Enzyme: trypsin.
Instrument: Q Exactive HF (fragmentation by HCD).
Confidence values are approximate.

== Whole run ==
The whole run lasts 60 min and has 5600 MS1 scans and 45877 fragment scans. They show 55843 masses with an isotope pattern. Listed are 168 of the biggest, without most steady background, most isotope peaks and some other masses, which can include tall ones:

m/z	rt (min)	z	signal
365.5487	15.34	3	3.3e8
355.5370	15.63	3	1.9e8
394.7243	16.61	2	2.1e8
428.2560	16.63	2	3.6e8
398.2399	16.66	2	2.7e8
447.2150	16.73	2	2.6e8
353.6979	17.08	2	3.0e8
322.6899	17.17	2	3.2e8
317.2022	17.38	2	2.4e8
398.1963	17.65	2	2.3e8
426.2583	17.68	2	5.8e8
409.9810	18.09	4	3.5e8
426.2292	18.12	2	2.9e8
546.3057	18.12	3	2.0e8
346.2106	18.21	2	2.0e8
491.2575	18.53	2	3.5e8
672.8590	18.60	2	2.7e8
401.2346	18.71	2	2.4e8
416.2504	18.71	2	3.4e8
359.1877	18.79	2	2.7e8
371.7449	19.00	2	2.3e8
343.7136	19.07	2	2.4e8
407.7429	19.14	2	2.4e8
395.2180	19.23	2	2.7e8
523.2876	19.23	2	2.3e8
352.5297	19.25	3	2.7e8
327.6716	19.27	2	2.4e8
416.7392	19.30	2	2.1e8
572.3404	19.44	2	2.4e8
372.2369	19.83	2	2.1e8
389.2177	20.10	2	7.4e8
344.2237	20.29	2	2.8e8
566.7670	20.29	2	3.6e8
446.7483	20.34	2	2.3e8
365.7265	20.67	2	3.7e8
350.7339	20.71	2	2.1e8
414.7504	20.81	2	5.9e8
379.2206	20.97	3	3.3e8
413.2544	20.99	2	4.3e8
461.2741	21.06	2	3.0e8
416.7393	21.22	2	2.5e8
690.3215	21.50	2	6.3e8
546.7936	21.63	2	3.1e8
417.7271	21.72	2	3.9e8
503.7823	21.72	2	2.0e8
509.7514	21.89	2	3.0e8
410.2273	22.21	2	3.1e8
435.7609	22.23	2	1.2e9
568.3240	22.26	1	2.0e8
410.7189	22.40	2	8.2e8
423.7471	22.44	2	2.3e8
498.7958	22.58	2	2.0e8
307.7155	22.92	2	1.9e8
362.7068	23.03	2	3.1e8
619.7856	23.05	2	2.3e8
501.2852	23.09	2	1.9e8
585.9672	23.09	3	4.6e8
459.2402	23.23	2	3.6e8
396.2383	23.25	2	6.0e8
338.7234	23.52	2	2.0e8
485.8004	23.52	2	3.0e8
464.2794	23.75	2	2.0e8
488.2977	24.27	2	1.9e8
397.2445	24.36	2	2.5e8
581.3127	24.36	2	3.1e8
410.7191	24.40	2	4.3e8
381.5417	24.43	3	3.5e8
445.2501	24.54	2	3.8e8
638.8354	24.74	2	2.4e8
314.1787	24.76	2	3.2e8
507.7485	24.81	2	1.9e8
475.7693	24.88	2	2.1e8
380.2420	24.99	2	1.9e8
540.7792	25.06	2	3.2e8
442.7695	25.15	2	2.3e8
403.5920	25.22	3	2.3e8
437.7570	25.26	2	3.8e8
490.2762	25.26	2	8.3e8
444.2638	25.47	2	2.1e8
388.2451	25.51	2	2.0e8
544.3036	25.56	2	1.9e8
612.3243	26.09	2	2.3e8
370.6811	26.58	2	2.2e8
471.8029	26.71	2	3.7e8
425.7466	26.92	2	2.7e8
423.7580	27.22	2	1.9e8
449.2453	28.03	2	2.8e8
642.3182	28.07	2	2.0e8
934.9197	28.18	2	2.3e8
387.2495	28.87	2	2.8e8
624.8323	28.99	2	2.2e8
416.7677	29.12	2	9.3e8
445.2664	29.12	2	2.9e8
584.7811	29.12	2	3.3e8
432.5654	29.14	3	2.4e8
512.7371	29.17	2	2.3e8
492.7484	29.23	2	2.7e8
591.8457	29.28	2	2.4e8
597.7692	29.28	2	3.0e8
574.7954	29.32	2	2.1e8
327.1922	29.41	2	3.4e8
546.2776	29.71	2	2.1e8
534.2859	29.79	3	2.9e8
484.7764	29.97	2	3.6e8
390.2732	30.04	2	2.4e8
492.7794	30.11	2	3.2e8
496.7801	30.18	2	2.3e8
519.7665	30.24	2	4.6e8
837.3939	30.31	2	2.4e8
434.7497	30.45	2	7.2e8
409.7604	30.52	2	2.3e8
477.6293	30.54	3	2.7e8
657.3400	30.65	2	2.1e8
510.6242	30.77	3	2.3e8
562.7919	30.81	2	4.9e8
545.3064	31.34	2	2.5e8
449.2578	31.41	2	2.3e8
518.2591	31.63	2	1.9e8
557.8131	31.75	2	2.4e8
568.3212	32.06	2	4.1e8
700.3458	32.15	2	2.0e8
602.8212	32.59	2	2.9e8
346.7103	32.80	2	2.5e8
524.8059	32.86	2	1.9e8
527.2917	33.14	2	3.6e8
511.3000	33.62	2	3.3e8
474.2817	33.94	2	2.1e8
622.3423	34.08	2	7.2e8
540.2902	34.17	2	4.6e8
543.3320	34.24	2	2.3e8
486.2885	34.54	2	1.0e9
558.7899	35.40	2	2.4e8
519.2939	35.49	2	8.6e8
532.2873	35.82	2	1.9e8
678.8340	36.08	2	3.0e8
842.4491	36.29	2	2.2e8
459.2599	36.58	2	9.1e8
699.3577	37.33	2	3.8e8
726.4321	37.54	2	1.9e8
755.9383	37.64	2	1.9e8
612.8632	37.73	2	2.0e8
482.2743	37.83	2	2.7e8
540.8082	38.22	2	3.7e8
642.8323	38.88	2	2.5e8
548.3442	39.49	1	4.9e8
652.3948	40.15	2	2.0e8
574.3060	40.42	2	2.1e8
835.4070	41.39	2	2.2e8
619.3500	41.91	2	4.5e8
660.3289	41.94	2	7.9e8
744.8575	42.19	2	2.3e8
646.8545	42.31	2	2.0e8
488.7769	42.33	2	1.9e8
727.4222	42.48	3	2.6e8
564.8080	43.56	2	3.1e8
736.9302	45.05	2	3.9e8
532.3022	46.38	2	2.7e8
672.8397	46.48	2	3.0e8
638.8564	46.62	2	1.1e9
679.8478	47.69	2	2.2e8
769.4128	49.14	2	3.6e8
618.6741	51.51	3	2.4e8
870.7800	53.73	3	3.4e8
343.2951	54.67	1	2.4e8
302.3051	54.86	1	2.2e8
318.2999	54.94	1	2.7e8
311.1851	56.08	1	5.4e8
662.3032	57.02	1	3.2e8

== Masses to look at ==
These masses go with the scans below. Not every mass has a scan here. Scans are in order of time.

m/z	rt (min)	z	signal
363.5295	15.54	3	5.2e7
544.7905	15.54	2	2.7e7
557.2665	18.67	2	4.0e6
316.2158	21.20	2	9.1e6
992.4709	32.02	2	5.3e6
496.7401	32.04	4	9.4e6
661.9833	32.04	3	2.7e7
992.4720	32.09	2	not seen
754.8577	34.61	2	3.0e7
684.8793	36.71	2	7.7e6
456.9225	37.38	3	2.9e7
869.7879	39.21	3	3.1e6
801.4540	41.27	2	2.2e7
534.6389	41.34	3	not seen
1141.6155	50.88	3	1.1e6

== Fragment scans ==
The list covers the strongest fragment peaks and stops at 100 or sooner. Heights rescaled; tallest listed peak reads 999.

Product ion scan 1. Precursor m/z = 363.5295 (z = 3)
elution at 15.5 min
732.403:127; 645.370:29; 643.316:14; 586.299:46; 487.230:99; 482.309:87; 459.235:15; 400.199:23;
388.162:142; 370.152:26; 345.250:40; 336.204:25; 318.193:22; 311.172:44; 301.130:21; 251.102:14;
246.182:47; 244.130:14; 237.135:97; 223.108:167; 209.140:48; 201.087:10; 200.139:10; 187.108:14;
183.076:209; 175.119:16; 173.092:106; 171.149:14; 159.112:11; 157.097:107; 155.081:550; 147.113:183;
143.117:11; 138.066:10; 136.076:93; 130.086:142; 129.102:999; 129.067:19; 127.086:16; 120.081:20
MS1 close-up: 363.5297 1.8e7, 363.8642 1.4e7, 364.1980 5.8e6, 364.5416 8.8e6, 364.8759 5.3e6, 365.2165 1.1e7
Sequences that fit:
1. EAGVSYHVVK: 99%
Assigned peaks:
m/z 129.102: y1-H2O+
m/z 183.076: b2-H2O+
m/z 147.113: y1+
m/z 130.086: y1-NH3+
m/z 388.162: int. SYH
m/z 732.403: y6+
m/z 173.092: a2+
m/z 487.230: int. VSYH
m/z 136.076: immonium Y
m/z 482.309: y4+
m/z 246.182: y2+
m/z 345.250: y3+
m/z 645.370: y5+
m/z 370.152: int. SYH-H2O
m/z 336.204: int. HVV
m/z 400.199: int. YHV
m/z 244.130: int. GVS
m/z 201.087: b2+

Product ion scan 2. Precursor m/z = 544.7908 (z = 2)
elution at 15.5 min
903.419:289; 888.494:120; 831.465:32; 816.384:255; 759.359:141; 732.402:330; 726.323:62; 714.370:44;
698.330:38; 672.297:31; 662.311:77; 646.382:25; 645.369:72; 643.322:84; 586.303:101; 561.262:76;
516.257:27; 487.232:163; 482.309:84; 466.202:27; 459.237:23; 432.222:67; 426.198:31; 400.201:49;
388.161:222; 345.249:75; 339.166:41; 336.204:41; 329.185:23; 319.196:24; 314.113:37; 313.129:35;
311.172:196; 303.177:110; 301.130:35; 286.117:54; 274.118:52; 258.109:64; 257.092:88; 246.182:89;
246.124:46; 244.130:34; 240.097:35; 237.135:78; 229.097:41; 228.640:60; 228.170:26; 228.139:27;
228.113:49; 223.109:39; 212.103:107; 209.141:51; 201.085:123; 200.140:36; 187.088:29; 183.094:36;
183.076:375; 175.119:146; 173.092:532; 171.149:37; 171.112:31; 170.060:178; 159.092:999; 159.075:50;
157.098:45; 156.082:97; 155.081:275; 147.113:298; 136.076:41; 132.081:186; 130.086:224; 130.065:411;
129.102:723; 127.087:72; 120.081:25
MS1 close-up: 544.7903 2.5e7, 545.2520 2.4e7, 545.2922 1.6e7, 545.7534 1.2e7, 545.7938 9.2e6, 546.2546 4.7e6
The same neutral mass as scan 1, at another charge and at about the same time. The peaks in common include scan 1's b2+, y1+, y2+, y3+, y4+, y5+ and y6+.
Sequences that fit:
1. EAGVSYHVVK: 99%
Assigned peaks:
m/z 129.102: y1-H2O+
m/z 173.092: a2+
m/z 183.076: b2-H2O+
m/z 732.402: y6+
m/z 147.113: y1+
m/z 130.086: y1-NH3+
m/z 388.161: int. SYH
m/z 487.232: int. VSYH
m/z 201.085: b2+
m/z 888.494: y8+
m/z 246.182: y2+
m/z 482.309: y4+
m/z 345.249: y3+
m/z 645.369: y5+
m/z 258.109: b3+
m/z 726.323: b7-H2O+
m/z 400.201: int. YHV
m/z 136.076: immonium Y
m/z 336.204: int. HVV
m/z 339.166: b4-H2O+
m/z 240.097: b3-H2O+
m/z 244.130: int. GVS
m/z 831.465: y7+
m/z 426.198: b5-H2O+
m/z 228.170: y2-H2O+

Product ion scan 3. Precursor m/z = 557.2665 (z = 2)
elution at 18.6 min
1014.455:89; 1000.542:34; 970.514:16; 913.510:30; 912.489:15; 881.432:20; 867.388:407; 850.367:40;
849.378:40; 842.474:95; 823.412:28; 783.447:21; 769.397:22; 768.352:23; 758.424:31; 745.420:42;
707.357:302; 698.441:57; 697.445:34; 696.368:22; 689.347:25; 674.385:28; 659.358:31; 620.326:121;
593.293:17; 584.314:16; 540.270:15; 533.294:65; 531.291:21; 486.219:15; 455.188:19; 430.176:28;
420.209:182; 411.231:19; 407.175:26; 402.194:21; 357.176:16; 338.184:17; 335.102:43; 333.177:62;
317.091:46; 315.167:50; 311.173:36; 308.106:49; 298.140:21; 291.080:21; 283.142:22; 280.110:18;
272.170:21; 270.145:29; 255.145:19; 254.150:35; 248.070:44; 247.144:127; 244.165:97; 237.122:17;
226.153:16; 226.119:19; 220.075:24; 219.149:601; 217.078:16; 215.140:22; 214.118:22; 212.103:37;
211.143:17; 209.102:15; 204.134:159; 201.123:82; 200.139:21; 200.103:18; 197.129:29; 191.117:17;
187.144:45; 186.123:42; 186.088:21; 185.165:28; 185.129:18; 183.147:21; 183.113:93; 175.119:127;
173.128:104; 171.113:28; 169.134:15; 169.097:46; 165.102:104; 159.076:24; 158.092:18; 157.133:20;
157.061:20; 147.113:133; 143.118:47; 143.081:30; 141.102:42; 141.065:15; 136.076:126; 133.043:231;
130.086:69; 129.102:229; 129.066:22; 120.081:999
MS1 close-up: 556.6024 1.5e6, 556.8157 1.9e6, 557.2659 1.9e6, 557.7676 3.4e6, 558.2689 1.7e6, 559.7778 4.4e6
Sequences that fit:
1. VFC[Carbamidomethyl]SSLSEGK: 99%
Assigned peaks:
m/z 120.081: immonium F
m/z 219.149: a2+
m/z 867.388: y8+
m/z 707.357: y7+
m/z 133.043: immonium C(cam)
m/z 129.102: y1-H2O+
m/z 420.209: y4+
m/z 204.134: y2+
m/z 147.113: y1+
m/z 247.144: b2+
m/z 620.326: y6+
m/z 173.128: int. SL-CO
m/z 183.113: int. SL-H2O
m/z 1014.455: y9+
m/z 201.123: int. SL
m/z 130.086: y1-NH3+
m/z 533.294: y5+
m/z 333.177: y3+
m/z 315.167: y3-H2O+
m/z 308.106: int. FC[Carbamidomethyl]
m/z 317.091: int. C[Carbamidomethyl]SS-H2O
m/z 248.070: int. C[Carbamidomethyl]S
m/z 335.102: int. C[Carbamidomethyl]SS
m/z 186.123: y2-H2O+
m/z 849.378: y8-H2O+
m/z 850.367: y8-NH3+
m/z 407.175: b3+
m/z 689.347: y7-H2O+
m/z 220.075: int. C[Carbamidomethyl]S-CO
m/z 402.194: y4-H2O+
m/z 280.110: int. FC[Carbamidomethyl]-CO

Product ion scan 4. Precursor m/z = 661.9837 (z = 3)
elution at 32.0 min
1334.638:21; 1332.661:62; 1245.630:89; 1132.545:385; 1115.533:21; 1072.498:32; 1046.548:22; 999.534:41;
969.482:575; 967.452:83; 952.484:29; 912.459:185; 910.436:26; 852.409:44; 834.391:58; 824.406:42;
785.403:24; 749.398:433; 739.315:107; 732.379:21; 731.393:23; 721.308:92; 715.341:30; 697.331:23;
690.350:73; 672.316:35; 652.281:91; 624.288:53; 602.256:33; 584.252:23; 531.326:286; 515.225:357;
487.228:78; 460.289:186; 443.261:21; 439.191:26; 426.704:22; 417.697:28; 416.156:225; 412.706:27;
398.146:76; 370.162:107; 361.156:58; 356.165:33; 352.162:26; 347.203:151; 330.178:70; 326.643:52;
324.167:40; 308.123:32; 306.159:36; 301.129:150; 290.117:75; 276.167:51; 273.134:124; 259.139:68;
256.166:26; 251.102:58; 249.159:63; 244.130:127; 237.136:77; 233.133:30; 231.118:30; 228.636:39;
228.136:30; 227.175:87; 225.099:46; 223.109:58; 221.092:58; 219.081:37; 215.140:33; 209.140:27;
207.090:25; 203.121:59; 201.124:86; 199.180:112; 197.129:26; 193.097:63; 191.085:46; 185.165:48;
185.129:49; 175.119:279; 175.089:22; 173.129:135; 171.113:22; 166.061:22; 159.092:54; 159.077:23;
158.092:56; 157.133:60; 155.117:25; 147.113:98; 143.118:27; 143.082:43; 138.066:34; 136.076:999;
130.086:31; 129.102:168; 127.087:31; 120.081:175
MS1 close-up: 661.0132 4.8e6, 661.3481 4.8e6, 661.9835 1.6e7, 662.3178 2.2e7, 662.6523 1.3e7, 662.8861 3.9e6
Sequences that fit:
1. HYDVHSLYGYSMAIATR: 99%
Assigned peaks:
m/z 136.076: immonium Y
m/z 969.482: y9+
m/z 749.398: y7+
m/z 1132.545: y10+
m/z 515.225: b4+
m/z 531.326: y5+
m/z 175.119: y1+
m/z 416.156: b3+
m/z 460.289: y4+
m/z 912.459: y8+
m/z 347.203: y3+
m/z 301.129: b2+
m/z 173.129: int. SL-CO
m/z 273.134: a2+
m/z 739.315: b6+
m/z 370.162: b6++
m/z 721.308: b6-H2O+
m/z 652.281: b5+
m/z 1245.630: y11+
m/z 201.124: int. SL
m/z 487.228: a4+
m/z 237.136: int. VH
m/z 398.146: b3-H2O+
m/z 290.117: int. SMA
m/z 330.178: y3-NH3+
m/z 259.139: y2-NH3+
m/z 193.097: int. YG-CO
m/z 1332.661: y12+
m/z 157.133: int. AI-CO
m/z 834.391: b7-H2O+
m/z 221.092: int. YG
m/z 251.102: int. YS
m/z 361.156: b6-H2O++
m/z 223.109: int. YS-CO
m/z 158.092: y1-NH3+
m/z 624.288: a5+
m/z 326.643: b5++
m/z 276.167: y2+
m/z 185.129: int. AI
m/z 225.099: int. HS
m/z 191.085: int. SM-CO
m/z 324.167: int. VHS
m/z 219.081: int. SM
m/z 308.123: int. GYS
m/z 417.697: b7-H2O++
m/z 209.140: int. VH-CO
m/z 256.166: int. AIA
m/z 352.162: int. DVH
m/z 439.191: int. DVHS
m/z 207.090: int. HS-H2O
m/z 731.393: y7-H2O+
m/z 426.704: b7++
m/z 443.261: y4-NH3+

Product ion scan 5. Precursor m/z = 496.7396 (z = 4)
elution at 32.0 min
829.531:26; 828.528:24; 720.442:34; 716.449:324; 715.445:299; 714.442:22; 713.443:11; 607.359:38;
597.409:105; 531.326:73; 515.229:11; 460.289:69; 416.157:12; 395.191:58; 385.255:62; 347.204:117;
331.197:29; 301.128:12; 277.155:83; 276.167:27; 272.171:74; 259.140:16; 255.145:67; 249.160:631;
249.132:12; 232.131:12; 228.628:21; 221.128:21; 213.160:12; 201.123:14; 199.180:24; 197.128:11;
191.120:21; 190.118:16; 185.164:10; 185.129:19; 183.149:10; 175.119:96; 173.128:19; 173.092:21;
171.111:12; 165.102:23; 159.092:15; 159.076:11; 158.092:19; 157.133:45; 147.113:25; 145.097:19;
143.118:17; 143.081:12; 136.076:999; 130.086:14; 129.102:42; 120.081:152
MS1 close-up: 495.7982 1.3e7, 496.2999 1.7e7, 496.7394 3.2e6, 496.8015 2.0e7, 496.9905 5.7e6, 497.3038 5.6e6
Same neutral mass as scan 4, at another charge and at about the same time. Shared peaks include that scan's b2+, b3+, b4+, y1+, y2+, y3+, y4+ and y5+.
Sequences that fit:
1. HYDVHSLYGYSMAIATR: 99%
Assigned peaks:
m/z 136.076: immonium Y
m/z 347.204: y3+
m/z 175.119: y1+
m/z 531.326: y5+
m/z 460.289: y4+
m/z 276.167: y2+
m/z 165.102: y3-H2O++
m/z 158.092: y1-NH3+
m/z 259.140: y2-NH3+
m/z 416.157: b3+
m/z 301.128: b2+
m/z 515.229: b4+

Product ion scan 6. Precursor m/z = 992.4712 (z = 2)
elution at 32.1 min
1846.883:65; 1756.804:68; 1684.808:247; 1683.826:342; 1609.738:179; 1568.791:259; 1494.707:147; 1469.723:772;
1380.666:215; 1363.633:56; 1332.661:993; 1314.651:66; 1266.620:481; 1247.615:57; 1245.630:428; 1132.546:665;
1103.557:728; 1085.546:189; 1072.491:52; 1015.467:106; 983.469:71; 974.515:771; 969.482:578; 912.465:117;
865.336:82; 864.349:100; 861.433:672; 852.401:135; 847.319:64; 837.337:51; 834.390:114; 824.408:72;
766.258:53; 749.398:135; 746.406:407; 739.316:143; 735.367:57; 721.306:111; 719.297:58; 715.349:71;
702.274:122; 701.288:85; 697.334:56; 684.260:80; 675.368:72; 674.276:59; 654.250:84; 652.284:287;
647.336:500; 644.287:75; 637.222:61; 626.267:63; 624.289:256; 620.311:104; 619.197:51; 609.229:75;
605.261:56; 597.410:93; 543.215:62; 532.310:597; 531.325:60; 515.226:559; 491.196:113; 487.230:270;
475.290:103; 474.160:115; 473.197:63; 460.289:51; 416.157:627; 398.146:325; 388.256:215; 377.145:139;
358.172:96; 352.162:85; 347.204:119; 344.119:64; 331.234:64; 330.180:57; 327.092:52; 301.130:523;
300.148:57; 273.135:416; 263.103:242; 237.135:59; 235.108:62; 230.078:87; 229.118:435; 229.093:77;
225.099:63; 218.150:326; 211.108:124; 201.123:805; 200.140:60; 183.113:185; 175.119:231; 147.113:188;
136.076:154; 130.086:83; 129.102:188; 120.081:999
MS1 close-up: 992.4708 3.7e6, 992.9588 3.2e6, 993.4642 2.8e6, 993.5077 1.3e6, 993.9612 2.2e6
The same neutral mass as scan 4, in a different charge state and at about the same time. Recurring here: that scan's y4+, y5+, y7+, y8+, y9+, y10+, y11+ and y12+.
Sequences that fit:
1. HYDVHSLYGYSMAIATR: 99%
Assigned peaks:
m/z 1332.661: y12+
m/z 201.123: int. SL
m/z 1469.723: y13+
m/z 1132.546: y10+
m/z 416.157: b3+
m/z 969.482: y9+
m/z 515.226: b4+
m/z 301.130: b2+
m/z 1245.630: y11+
m/z 273.135: a2+
m/z 1683.826: y15+
m/z 398.146: b3-H2O+
m/z 652.284: b5+
m/z 487.230: a4+
m/z 1568.791: y14+
m/z 624.289: a5+
m/z 175.119: y1+
m/z 183.113: int. SL-H2O
m/z 136.076: immonium Y
m/z 739.316: b6+
m/z 749.398: y7+
m/z 852.401: b7+
m/z 347.204: y3+
m/z 912.465: y8+
m/z 834.390: b7-H2O+
m/z 721.306: b6-H2O+
m/z 1015.467: b8+
m/z 352.162: int. DVH
m/z 824.408: a7+
m/z 983.469: parent-H2O++
m/z 1314.651: y12-H2O+
m/z 1846.883: y16+
m/z 225.099: int. HS
m/z 531.325: y5+
m/z 237.135: int. VH
m/z 330.180: y3-NH3+
m/z 735.367: y13++
m/z 1072.491: b9+
m/z 460.289: y4+

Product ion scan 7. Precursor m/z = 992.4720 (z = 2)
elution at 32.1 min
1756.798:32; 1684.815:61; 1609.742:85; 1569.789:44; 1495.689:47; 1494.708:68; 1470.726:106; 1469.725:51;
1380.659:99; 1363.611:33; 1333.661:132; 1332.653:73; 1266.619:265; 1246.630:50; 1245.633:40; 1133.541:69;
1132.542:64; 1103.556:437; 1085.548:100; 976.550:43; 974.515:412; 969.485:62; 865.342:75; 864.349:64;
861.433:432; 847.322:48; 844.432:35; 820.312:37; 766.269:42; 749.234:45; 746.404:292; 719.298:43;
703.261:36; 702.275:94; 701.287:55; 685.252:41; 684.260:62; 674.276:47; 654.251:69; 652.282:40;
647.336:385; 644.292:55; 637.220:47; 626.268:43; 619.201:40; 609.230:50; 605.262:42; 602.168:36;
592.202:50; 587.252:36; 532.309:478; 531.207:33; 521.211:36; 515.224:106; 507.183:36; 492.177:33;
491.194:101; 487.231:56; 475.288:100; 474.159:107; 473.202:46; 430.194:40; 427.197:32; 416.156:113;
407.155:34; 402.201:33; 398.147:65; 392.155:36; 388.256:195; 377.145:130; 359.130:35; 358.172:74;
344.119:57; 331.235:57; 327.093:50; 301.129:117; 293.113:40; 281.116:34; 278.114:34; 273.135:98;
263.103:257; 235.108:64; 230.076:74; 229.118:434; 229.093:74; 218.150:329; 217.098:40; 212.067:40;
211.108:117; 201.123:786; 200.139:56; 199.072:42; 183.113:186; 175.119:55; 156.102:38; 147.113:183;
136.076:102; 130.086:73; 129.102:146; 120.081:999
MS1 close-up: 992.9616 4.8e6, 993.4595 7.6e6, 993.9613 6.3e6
The same neutral mass as scan 5, in a different charge state and at about the same time. The peaks in common include scan 5's b2+, b3+, b4+ and y1+.
Sequences that fit:
1. HYDVHSLYGYSMAIATR: 90%
Assigned peaks:
m/z 301.129: b2+
m/z 416.156: b3+
m/z 515.224: b4+
m/z 136.076: immonium Y
m/z 273.135: a2+
m/z 1332.653: y12+
m/z 1133.541: y10+ isotope
m/z 398.147: b3-H2O+
m/z 1132.542: y10+
m/z 969.485: y9+
m/z 487.231: a4+
m/z 175.119: y1+
m/z 1469.725: y13+
m/z 1246.630: y11+ isotope
m/z 1245.633: y11+
m/z 652.282: b5+

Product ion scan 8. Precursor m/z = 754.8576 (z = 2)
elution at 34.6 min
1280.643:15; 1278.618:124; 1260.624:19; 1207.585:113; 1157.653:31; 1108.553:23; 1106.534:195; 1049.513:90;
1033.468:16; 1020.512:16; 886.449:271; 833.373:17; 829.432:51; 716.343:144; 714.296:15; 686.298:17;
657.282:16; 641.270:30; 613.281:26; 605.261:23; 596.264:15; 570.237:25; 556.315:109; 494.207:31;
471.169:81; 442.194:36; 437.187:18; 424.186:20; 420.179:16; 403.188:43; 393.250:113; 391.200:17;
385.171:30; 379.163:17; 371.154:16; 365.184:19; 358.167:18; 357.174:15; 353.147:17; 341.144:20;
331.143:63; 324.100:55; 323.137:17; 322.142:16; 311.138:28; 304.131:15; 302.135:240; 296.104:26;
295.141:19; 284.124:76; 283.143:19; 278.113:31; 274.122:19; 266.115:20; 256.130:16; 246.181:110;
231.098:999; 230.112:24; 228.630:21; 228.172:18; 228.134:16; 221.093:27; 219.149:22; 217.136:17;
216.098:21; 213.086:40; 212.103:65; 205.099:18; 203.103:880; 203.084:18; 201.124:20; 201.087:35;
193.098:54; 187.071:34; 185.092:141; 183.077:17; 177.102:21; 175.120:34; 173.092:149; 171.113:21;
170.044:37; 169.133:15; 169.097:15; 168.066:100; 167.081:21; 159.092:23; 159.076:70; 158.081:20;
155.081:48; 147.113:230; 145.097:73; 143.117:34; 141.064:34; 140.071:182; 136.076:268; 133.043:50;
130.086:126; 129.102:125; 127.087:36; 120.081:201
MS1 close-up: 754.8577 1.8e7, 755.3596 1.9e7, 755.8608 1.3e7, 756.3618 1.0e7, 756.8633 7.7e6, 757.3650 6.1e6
Sequences that fit:
1. TEATGYGLC[Carbamidomethyl]YFVK: 99%
Assigned peaks:
m/z 231.098: b2+
m/z 203.103: a2+
m/z 886.449: y7+
m/z 136.076: immonium Y
m/z 302.135: b3+
m/z 147.113: y1+
m/z 120.081: immonium F
m/z 1106.534: y9+
m/z 173.092: int. AT
m/z 716.343: y5+
m/z 130.086: y1-NH3+
m/z 129.102: y1-H2O+
m/z 1278.618: y11+
m/z 1207.585: y10+
m/z 393.250: y3+
m/z 246.181: y2+
m/z 556.315: y4+
m/z 1049.513: y8+
m/z 471.169: int. C[Carbamidomethyl]YF
m/z 284.124: b3-H2O+
m/z 145.097: int. AT-CO
m/z 159.076: int. TG
m/z 212.103: int. ATG-H2O
m/z 331.143: int. GLC[Carbamidomethyl]
m/z 324.100: int. C[Carbamidomethyl]Y
m/z 193.098: int. GY-CO
m/z 829.432: y6+
m/z 133.043: immonium C(cam)
m/z 155.081: int. AT-H2O
m/z 213.086: b2-H2O+
m/z 442.194: b5-H2O+
m/z 201.087: int. EA
m/z 143.117: int. GL-CO
m/z 141.064: int. TG-H2O
m/z 494.207: int. YGLC[Carbamidomethyl]
m/z 278.113: int. GYG
m/z 385.171: b4-H2O+
m/z 311.138: int. YF
m/z 221.093: int. GY
m/z 570.237: int. C[Carbamidomethyl]YFV
m/z 230.112: int. ATG
m/z 605.261: b6-H2O+
m/z 171.113: int. GL
m/z 283.143: int. YF-CO
m/z 274.122: int. LC[Carbamidomethyl]
m/z 228.172: y2-H2O+
m/z 437.187: int. LC[Carbamidomethyl]Y
m/z 183.077: int. EA-H2O
m/z 391.200: int. GYGL
m/z 379.163: int. TGYG
m/z 322.142: int. TGY
m/z 304.131: int. TGY-H2O

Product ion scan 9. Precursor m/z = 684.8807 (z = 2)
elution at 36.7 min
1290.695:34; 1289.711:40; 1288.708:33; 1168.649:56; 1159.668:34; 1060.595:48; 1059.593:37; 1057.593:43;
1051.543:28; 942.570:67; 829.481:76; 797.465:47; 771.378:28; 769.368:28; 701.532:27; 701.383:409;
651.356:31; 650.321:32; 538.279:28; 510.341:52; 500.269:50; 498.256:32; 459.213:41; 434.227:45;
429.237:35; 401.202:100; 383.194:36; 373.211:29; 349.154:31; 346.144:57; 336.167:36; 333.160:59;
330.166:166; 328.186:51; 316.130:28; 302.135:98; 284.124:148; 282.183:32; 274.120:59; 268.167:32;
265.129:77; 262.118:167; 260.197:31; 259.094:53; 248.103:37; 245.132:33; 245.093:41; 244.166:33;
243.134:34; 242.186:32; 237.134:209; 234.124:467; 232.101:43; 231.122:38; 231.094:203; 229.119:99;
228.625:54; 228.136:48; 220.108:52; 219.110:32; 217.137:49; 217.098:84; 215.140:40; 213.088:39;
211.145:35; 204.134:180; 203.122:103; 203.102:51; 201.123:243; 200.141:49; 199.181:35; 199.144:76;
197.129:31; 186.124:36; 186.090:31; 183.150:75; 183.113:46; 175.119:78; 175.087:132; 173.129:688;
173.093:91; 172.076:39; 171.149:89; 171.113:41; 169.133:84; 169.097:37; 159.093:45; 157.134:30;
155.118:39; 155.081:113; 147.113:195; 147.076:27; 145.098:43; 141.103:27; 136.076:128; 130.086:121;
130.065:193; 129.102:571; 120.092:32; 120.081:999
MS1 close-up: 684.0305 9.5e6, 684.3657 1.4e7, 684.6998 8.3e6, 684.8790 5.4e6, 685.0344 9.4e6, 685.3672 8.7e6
Sequences that fit:
1. SLEELTWHLIK: 98%
Assigned peaks:
m/z 173.129: a2+
m/z 129.102: y1-H2O+
m/z 201.123: b2+
m/z 147.113: y1+
m/z 330.166: b3+
m/z 130.086: y1-NH3+
m/z 510.341: y4+
m/z 797.465: y6+
m/z 183.113: b2-H2O+
m/z 159.093: immonium W
m/z 459.213: b4+
m/z 242.186: y2-H2O+
m/z 260.197: y2+
Probably mixed in: NFATEVVMVDIKPGLTEGK [z=3] - y2+ 204.134, b2+ 262.118, y4+ 434.227, y7+ 701.383, y8+ 829.481, y9+ 942.570, y10+ 1057.593

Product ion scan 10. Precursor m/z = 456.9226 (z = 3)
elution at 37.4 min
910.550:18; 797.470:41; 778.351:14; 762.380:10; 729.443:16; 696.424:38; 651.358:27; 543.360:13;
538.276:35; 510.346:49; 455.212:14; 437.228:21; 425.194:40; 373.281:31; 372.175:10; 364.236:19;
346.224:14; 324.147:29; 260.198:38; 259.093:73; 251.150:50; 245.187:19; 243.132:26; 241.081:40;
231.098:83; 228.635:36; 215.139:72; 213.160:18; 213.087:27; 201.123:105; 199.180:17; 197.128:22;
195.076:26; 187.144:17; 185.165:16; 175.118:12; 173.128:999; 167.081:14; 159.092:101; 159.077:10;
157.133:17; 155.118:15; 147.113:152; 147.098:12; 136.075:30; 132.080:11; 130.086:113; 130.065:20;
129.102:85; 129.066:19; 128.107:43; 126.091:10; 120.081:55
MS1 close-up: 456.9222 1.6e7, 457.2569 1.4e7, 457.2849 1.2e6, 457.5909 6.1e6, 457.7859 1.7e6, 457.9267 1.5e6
The same neutral mass as scan 9, in a different charge state. Recurring here: scan 9's b2+, y1+, y2+, y4+ and y6+.
Sequences that fit:
1. SLEELTWHLIK: 98%
Assigned peaks:
m/z 173.128: a2+
m/z 147.113: y1+
m/z 130.086: y1-NH3+
m/z 201.123: b2+
m/z 159.092: immonium W
m/z 129.102: y1-H2O+
m/z 231.098: int. EE-CO
m/z 259.093: int. EE
m/z 215.139: int. LT
m/z 251.150: int. HL
m/z 510.346: y4+
m/z 797.470: y6+
m/z 425.194: int. TWH
m/z 241.081: int. EE-H2O
m/z 696.424: y5+
m/z 260.198: y2+
m/z 538.276: int. LTWH
m/z 373.281: y3+
m/z 324.147: int. WH
m/z 243.132: int. LE
m/z 197.128: int. LT-H2O
m/z 437.228: int. WHL
m/z 364.236: int. HLI
m/z 910.550: y7+
m/z 187.144: y3++
m/z 372.175: int. LEE

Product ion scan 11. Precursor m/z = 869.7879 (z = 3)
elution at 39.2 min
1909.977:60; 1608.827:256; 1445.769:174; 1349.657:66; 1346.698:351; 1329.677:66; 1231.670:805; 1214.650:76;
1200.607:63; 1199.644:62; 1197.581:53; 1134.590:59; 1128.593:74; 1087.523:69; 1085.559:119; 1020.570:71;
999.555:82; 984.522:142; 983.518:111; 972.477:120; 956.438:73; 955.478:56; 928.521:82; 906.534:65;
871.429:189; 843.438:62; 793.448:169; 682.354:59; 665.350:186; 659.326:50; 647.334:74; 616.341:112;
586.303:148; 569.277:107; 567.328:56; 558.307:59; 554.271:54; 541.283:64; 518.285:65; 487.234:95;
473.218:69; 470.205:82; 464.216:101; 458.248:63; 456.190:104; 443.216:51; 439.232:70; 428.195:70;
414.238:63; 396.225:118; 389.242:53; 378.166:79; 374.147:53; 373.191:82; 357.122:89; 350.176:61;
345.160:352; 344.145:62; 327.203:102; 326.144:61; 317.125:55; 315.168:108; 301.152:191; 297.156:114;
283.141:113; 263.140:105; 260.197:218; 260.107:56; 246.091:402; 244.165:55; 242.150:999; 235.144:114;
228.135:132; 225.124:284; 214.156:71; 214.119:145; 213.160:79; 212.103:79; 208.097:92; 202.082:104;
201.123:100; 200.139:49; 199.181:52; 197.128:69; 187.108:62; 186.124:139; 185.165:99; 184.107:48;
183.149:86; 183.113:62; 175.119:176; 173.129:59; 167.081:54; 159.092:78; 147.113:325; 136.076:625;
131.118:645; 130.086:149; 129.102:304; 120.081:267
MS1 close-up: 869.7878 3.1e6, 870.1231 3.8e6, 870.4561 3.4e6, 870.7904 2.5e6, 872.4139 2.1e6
Sequences that fit:
1. LQMNVINSVYVDPNNLKFEEIK: 99%
Assigned peaks:
m/z 242.150: b2+
m/z 1231.670: y10+
m/z 136.076: immonium Y
m/z 246.091: int. MN
m/z 345.160: int. MNV
m/z 1346.698: y11+
m/z 147.113: y1+
m/z 129.102: y1-H2O+
m/z 225.124: b2-NH3+
m/z 120.081: immonium F
m/z 1608.827: y13+
m/z 260.197: y2+
m/z 301.152: int. NSV
m/z 665.350: y5+
m/z 1445.769: y12+
m/z 793.448: y6+
m/z 130.086: y1-NH3+
m/z 586.303: b5+
m/z 214.119: int. NV
m/z 186.124: int. NV-CO
m/z 228.135: int. IN
m/z 297.156: int. INS-H2O
m/z 235.144: int. VY-CO
m/z 283.141: int. NSV-H2O
m/z 616.341: y10++
m/z 315.168: int. INS
m/z 569.277: b5-NH3+
m/z 263.140: int. VY
m/z 202.082: int. NS
m/z 327.203: int. NVI
m/z 464.216: int. NSVY
m/z 185.165: int. VI-CO
m/z 487.234: b4+
m/z 373.191: b3+
m/z 470.205: b4-NH3+
m/z 378.166: int. YVD
m/z 212.103: int. PN
m/z 213.160: int. VI
m/z 1214.650: y10-NH3+
m/z 647.334: y5-H2O+
m/z 1020.570: y8+
m/z 214.156: a2+
m/z 439.232: int. PNNL
m/z 473.218: int. QMNV
m/z 1329.677: y11-NH3+
m/z 906.534: y7+
m/z 518.285: y4+
m/z 414.238: int. VINS
m/z 187.108: int. SV
m/z 326.144: int. PNN
m/z 682.354: b6-NH3+
m/z 558.307: a5+
m/z 260.107: int. QM
m/z 567.328: int. PNNLK
m/z 374.147: int. QMN
m/z 389.242: y3+
m/z 200.139: int. IN-CO
m/z 184.107: int. PN-CO

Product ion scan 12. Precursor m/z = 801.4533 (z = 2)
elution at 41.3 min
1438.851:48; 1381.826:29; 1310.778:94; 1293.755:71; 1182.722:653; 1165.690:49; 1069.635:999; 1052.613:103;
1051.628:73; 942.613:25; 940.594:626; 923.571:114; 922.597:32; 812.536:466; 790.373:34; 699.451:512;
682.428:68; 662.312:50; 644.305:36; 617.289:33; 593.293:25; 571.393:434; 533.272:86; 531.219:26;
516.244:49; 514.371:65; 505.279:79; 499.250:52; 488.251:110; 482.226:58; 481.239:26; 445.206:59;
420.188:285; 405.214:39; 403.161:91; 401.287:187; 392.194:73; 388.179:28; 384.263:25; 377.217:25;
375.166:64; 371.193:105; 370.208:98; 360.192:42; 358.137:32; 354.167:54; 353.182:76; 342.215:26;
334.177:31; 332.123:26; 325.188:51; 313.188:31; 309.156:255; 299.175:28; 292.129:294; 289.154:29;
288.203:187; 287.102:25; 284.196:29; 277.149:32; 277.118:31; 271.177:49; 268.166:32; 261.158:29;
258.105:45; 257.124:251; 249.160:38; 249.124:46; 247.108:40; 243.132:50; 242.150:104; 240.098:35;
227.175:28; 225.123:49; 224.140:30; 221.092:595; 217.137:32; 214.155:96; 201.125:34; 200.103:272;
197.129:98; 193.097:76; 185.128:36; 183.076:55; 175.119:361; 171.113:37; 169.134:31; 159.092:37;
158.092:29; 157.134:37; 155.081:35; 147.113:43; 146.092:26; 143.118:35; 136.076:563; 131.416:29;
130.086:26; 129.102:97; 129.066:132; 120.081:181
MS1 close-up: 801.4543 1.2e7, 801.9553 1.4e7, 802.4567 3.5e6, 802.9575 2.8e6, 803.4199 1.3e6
Sequences that fit:
1. YGAQLEQLQGLILR: 99%
Assigned peaks:
m/z 1069.635: y9+
m/z 1182.722: y10+
m/z 940.594: y8+
m/z 221.092: b2+
m/z 136.076: immonium Y
m/z 699.451: y6+
m/z 812.536: y7+
m/z 571.393: y5+
m/z 175.119: y1+
m/z 292.129: b3+
m/z 420.188: b4+
m/z 200.103: int. AQ
m/z 257.124: int. GAQ
m/z 401.287: y3+
m/z 288.203: y2+
m/z 129.066: int. GA
m/z 923.571: y8-NH3+
m/z 371.193: int. QLE
m/z 242.150: int. QL
m/z 1052.613: y9-NH3+
m/z 370.208: int. QLQ
m/z 214.155: int. QL-CO
m/z 1310.778: y11+
m/z 403.161: b4-NH3+
m/z 533.272: b5+
m/z 505.279: a5+
m/z 193.097: a2+
m/z 353.182: int. QLE-H2O
m/z 392.194: a4+
m/z 1051.628: y9-H2O+
m/z 1293.755: y11-NH3+
m/z 682.428: y6-NH3+
m/z 514.371: y4+
m/z 499.250: int. QLEQ
m/z 662.312: b6+
m/z 243.132: int. LE
m/z 271.177: y2-NH3+
m/z 516.244: b5-NH3+
m/z 225.123: int. LE-H2O
m/z 1165.690: y10-NH3+
m/z 1438.851: y13+
m/z 171.113: int. GL
m/z 644.305: b6-H2O+
m/z 143.118: int. GL-CO
m/z 790.373: b7+
m/z 313.188: int. AQL
m/z 158.092: y1-NH3+
m/z 284.196: int. GLI
m/z 1381.826: y12+
m/z 227.175: int. LI
m/z 384.263: y3-NH3+

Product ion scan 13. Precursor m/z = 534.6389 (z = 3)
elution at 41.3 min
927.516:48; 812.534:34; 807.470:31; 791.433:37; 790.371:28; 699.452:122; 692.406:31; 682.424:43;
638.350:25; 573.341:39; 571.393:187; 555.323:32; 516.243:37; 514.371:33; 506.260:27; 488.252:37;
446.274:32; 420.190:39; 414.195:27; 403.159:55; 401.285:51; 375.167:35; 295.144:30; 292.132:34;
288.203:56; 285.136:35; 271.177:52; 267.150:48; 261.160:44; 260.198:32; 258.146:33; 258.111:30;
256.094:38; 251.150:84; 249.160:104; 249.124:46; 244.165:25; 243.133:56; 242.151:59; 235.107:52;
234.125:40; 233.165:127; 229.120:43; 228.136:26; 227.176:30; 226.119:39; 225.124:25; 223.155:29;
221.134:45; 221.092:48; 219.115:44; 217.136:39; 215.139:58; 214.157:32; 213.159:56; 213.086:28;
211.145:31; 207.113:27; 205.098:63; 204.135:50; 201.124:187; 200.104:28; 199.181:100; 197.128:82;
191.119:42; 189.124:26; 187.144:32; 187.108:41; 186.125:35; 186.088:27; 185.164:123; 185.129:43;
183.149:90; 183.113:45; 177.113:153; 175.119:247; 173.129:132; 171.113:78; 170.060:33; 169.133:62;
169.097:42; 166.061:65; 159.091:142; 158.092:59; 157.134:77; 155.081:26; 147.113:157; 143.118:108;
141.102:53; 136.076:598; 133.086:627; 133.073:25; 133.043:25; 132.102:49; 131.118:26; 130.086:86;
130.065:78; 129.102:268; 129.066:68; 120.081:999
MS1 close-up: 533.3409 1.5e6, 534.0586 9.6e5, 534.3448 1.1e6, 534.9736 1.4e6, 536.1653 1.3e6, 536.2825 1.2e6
The same neutral mass as scan 12, in a different charge state and at about the same time. The peaks in common include that scan's b7+, y1+, y2+, y3+, y4+, y5+, y6+ and y7+.
Sequences that fit:
1. YGAQLEQLQGLILR: 99%
Assigned peaks:
m/z 136.076: immonium Y
m/z 175.119: y1+
m/z 571.393: y5+
m/z 699.452: y6+
m/z 158.092: y1-NH3+
m/z 288.203: y2+
m/z 403.159: b4-NH3+
m/z 271.177: y2-NH3+
m/z 401.285: y3+
m/z 221.092: b2+
m/z 682.424: y6-NH3+
m/z 420.190: b4+
m/z 516.243: b5-NH3+
m/z 292.132: b3+
m/z 812.534: y7+
m/z 514.371: y4+
m/z 790.371: b7+

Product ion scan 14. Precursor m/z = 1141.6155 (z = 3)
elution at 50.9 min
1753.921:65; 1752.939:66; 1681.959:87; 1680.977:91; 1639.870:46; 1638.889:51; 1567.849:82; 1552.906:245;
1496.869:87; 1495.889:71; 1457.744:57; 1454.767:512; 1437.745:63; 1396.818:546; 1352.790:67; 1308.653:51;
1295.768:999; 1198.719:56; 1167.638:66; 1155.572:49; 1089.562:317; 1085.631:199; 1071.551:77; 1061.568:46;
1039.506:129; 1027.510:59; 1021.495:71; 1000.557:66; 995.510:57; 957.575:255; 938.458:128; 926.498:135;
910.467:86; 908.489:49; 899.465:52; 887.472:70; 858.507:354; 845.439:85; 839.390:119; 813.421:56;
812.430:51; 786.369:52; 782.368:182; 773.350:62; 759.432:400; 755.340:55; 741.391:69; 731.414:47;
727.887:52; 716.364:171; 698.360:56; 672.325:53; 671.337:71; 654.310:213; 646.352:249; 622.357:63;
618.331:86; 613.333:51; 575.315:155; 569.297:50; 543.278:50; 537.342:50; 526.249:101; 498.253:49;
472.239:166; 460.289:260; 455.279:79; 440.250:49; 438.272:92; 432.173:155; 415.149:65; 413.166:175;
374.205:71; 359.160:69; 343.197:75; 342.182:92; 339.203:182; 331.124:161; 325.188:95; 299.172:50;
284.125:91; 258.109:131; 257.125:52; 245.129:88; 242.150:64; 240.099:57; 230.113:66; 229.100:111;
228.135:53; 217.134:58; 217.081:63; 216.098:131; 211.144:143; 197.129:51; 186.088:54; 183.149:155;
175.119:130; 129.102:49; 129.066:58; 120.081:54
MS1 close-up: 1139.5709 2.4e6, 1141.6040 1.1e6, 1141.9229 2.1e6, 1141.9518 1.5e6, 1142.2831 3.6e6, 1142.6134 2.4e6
Sequences that fit:
1. LTQEPFPLYPGEELQQGVTPLQVVLADTALR: 99%
Assigned peaks:
m/z 1295.768: y12+
m/z 1396.818: y13+
m/z 759.432: y7+
m/z 858.507: y8+
m/z 1089.562: b9+
m/z 460.289: y4+
m/z 957.575: y9+
m/z 646.352: y6+
m/z 1552.906: y15+
m/z 654.310: int. PGEELQ
m/z 1085.631: y10+
m/z 339.203: int. PLQ
m/z 413.166: int. PGEE
m/z 716.364: b6+
m/z 472.239: b4+
m/z 575.315: y5+
m/z 183.149: int. PL-CO
m/z 211.144: int. PL
m/z 926.498: b8+
m/z 258.109: int. QE
m/z 175.119: y1+
m/z 526.249: int. PGEEL
m/z 325.188: b3-H2O+
m/z 438.272: int. PLQV
m/z 342.182: int. PFP
m/z 1680.977: y16+
m/z 284.125: int. PGE
m/z 245.129: int. PF
m/z 618.331: int. PFPLY
m/z 1071.551: b9-H2O+
m/z 343.197: b3+
m/z 1495.889: y14+
m/z 374.205: int. PLY
m/z 230.113: int. TQ
m/z 1167.638: y22++
m/z 242.150: int. LQ
m/z 217.081: int. DT
m/z 217.134: int. PF-CO
m/z 240.099: int. QE-H2O
m/z 1198.719: y11+
m/z 813.421: b7+
m/z 186.088: int. QG
m/z 120.081: immonium F
m/z 228.135: int. QV
m/z 257.125: int. QQ
m/z 197.129: b2-H2O+
m/z 569.297: b5+
m/z 537.342: int. PLQVV
m/z 908.489: b8-H2O+
m/z 440.250: int. TPLQ
m/z 1061.568: a9+

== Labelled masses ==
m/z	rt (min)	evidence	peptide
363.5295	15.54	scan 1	EAGVSYHVVK
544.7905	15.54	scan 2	EAGVSYHVVK
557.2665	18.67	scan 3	VFC[Carbamidomethyl]SSLSEGK
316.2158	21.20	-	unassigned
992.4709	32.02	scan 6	HYDVHSLYGYSMAIATR
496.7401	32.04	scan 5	HYDVHSLYGYSMAIATR
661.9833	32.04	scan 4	HYDVHSLYGYSMAIATR
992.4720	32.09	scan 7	HYDVHSLYGYSMAIATR
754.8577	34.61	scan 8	TEATGYGLC[Carbamidomethyl]YFVK
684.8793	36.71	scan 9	SLEELTWHLIK
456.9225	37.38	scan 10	SLEELTWHLIK
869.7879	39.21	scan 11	LQMNVINSVYVDPNNLKFEEIK
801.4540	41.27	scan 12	YGAQLEQLQGLILR
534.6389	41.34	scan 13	YGAQLEQLQGLILR
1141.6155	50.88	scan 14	LTQEPFPLYPGEELQQGVTPLQVVLADTALR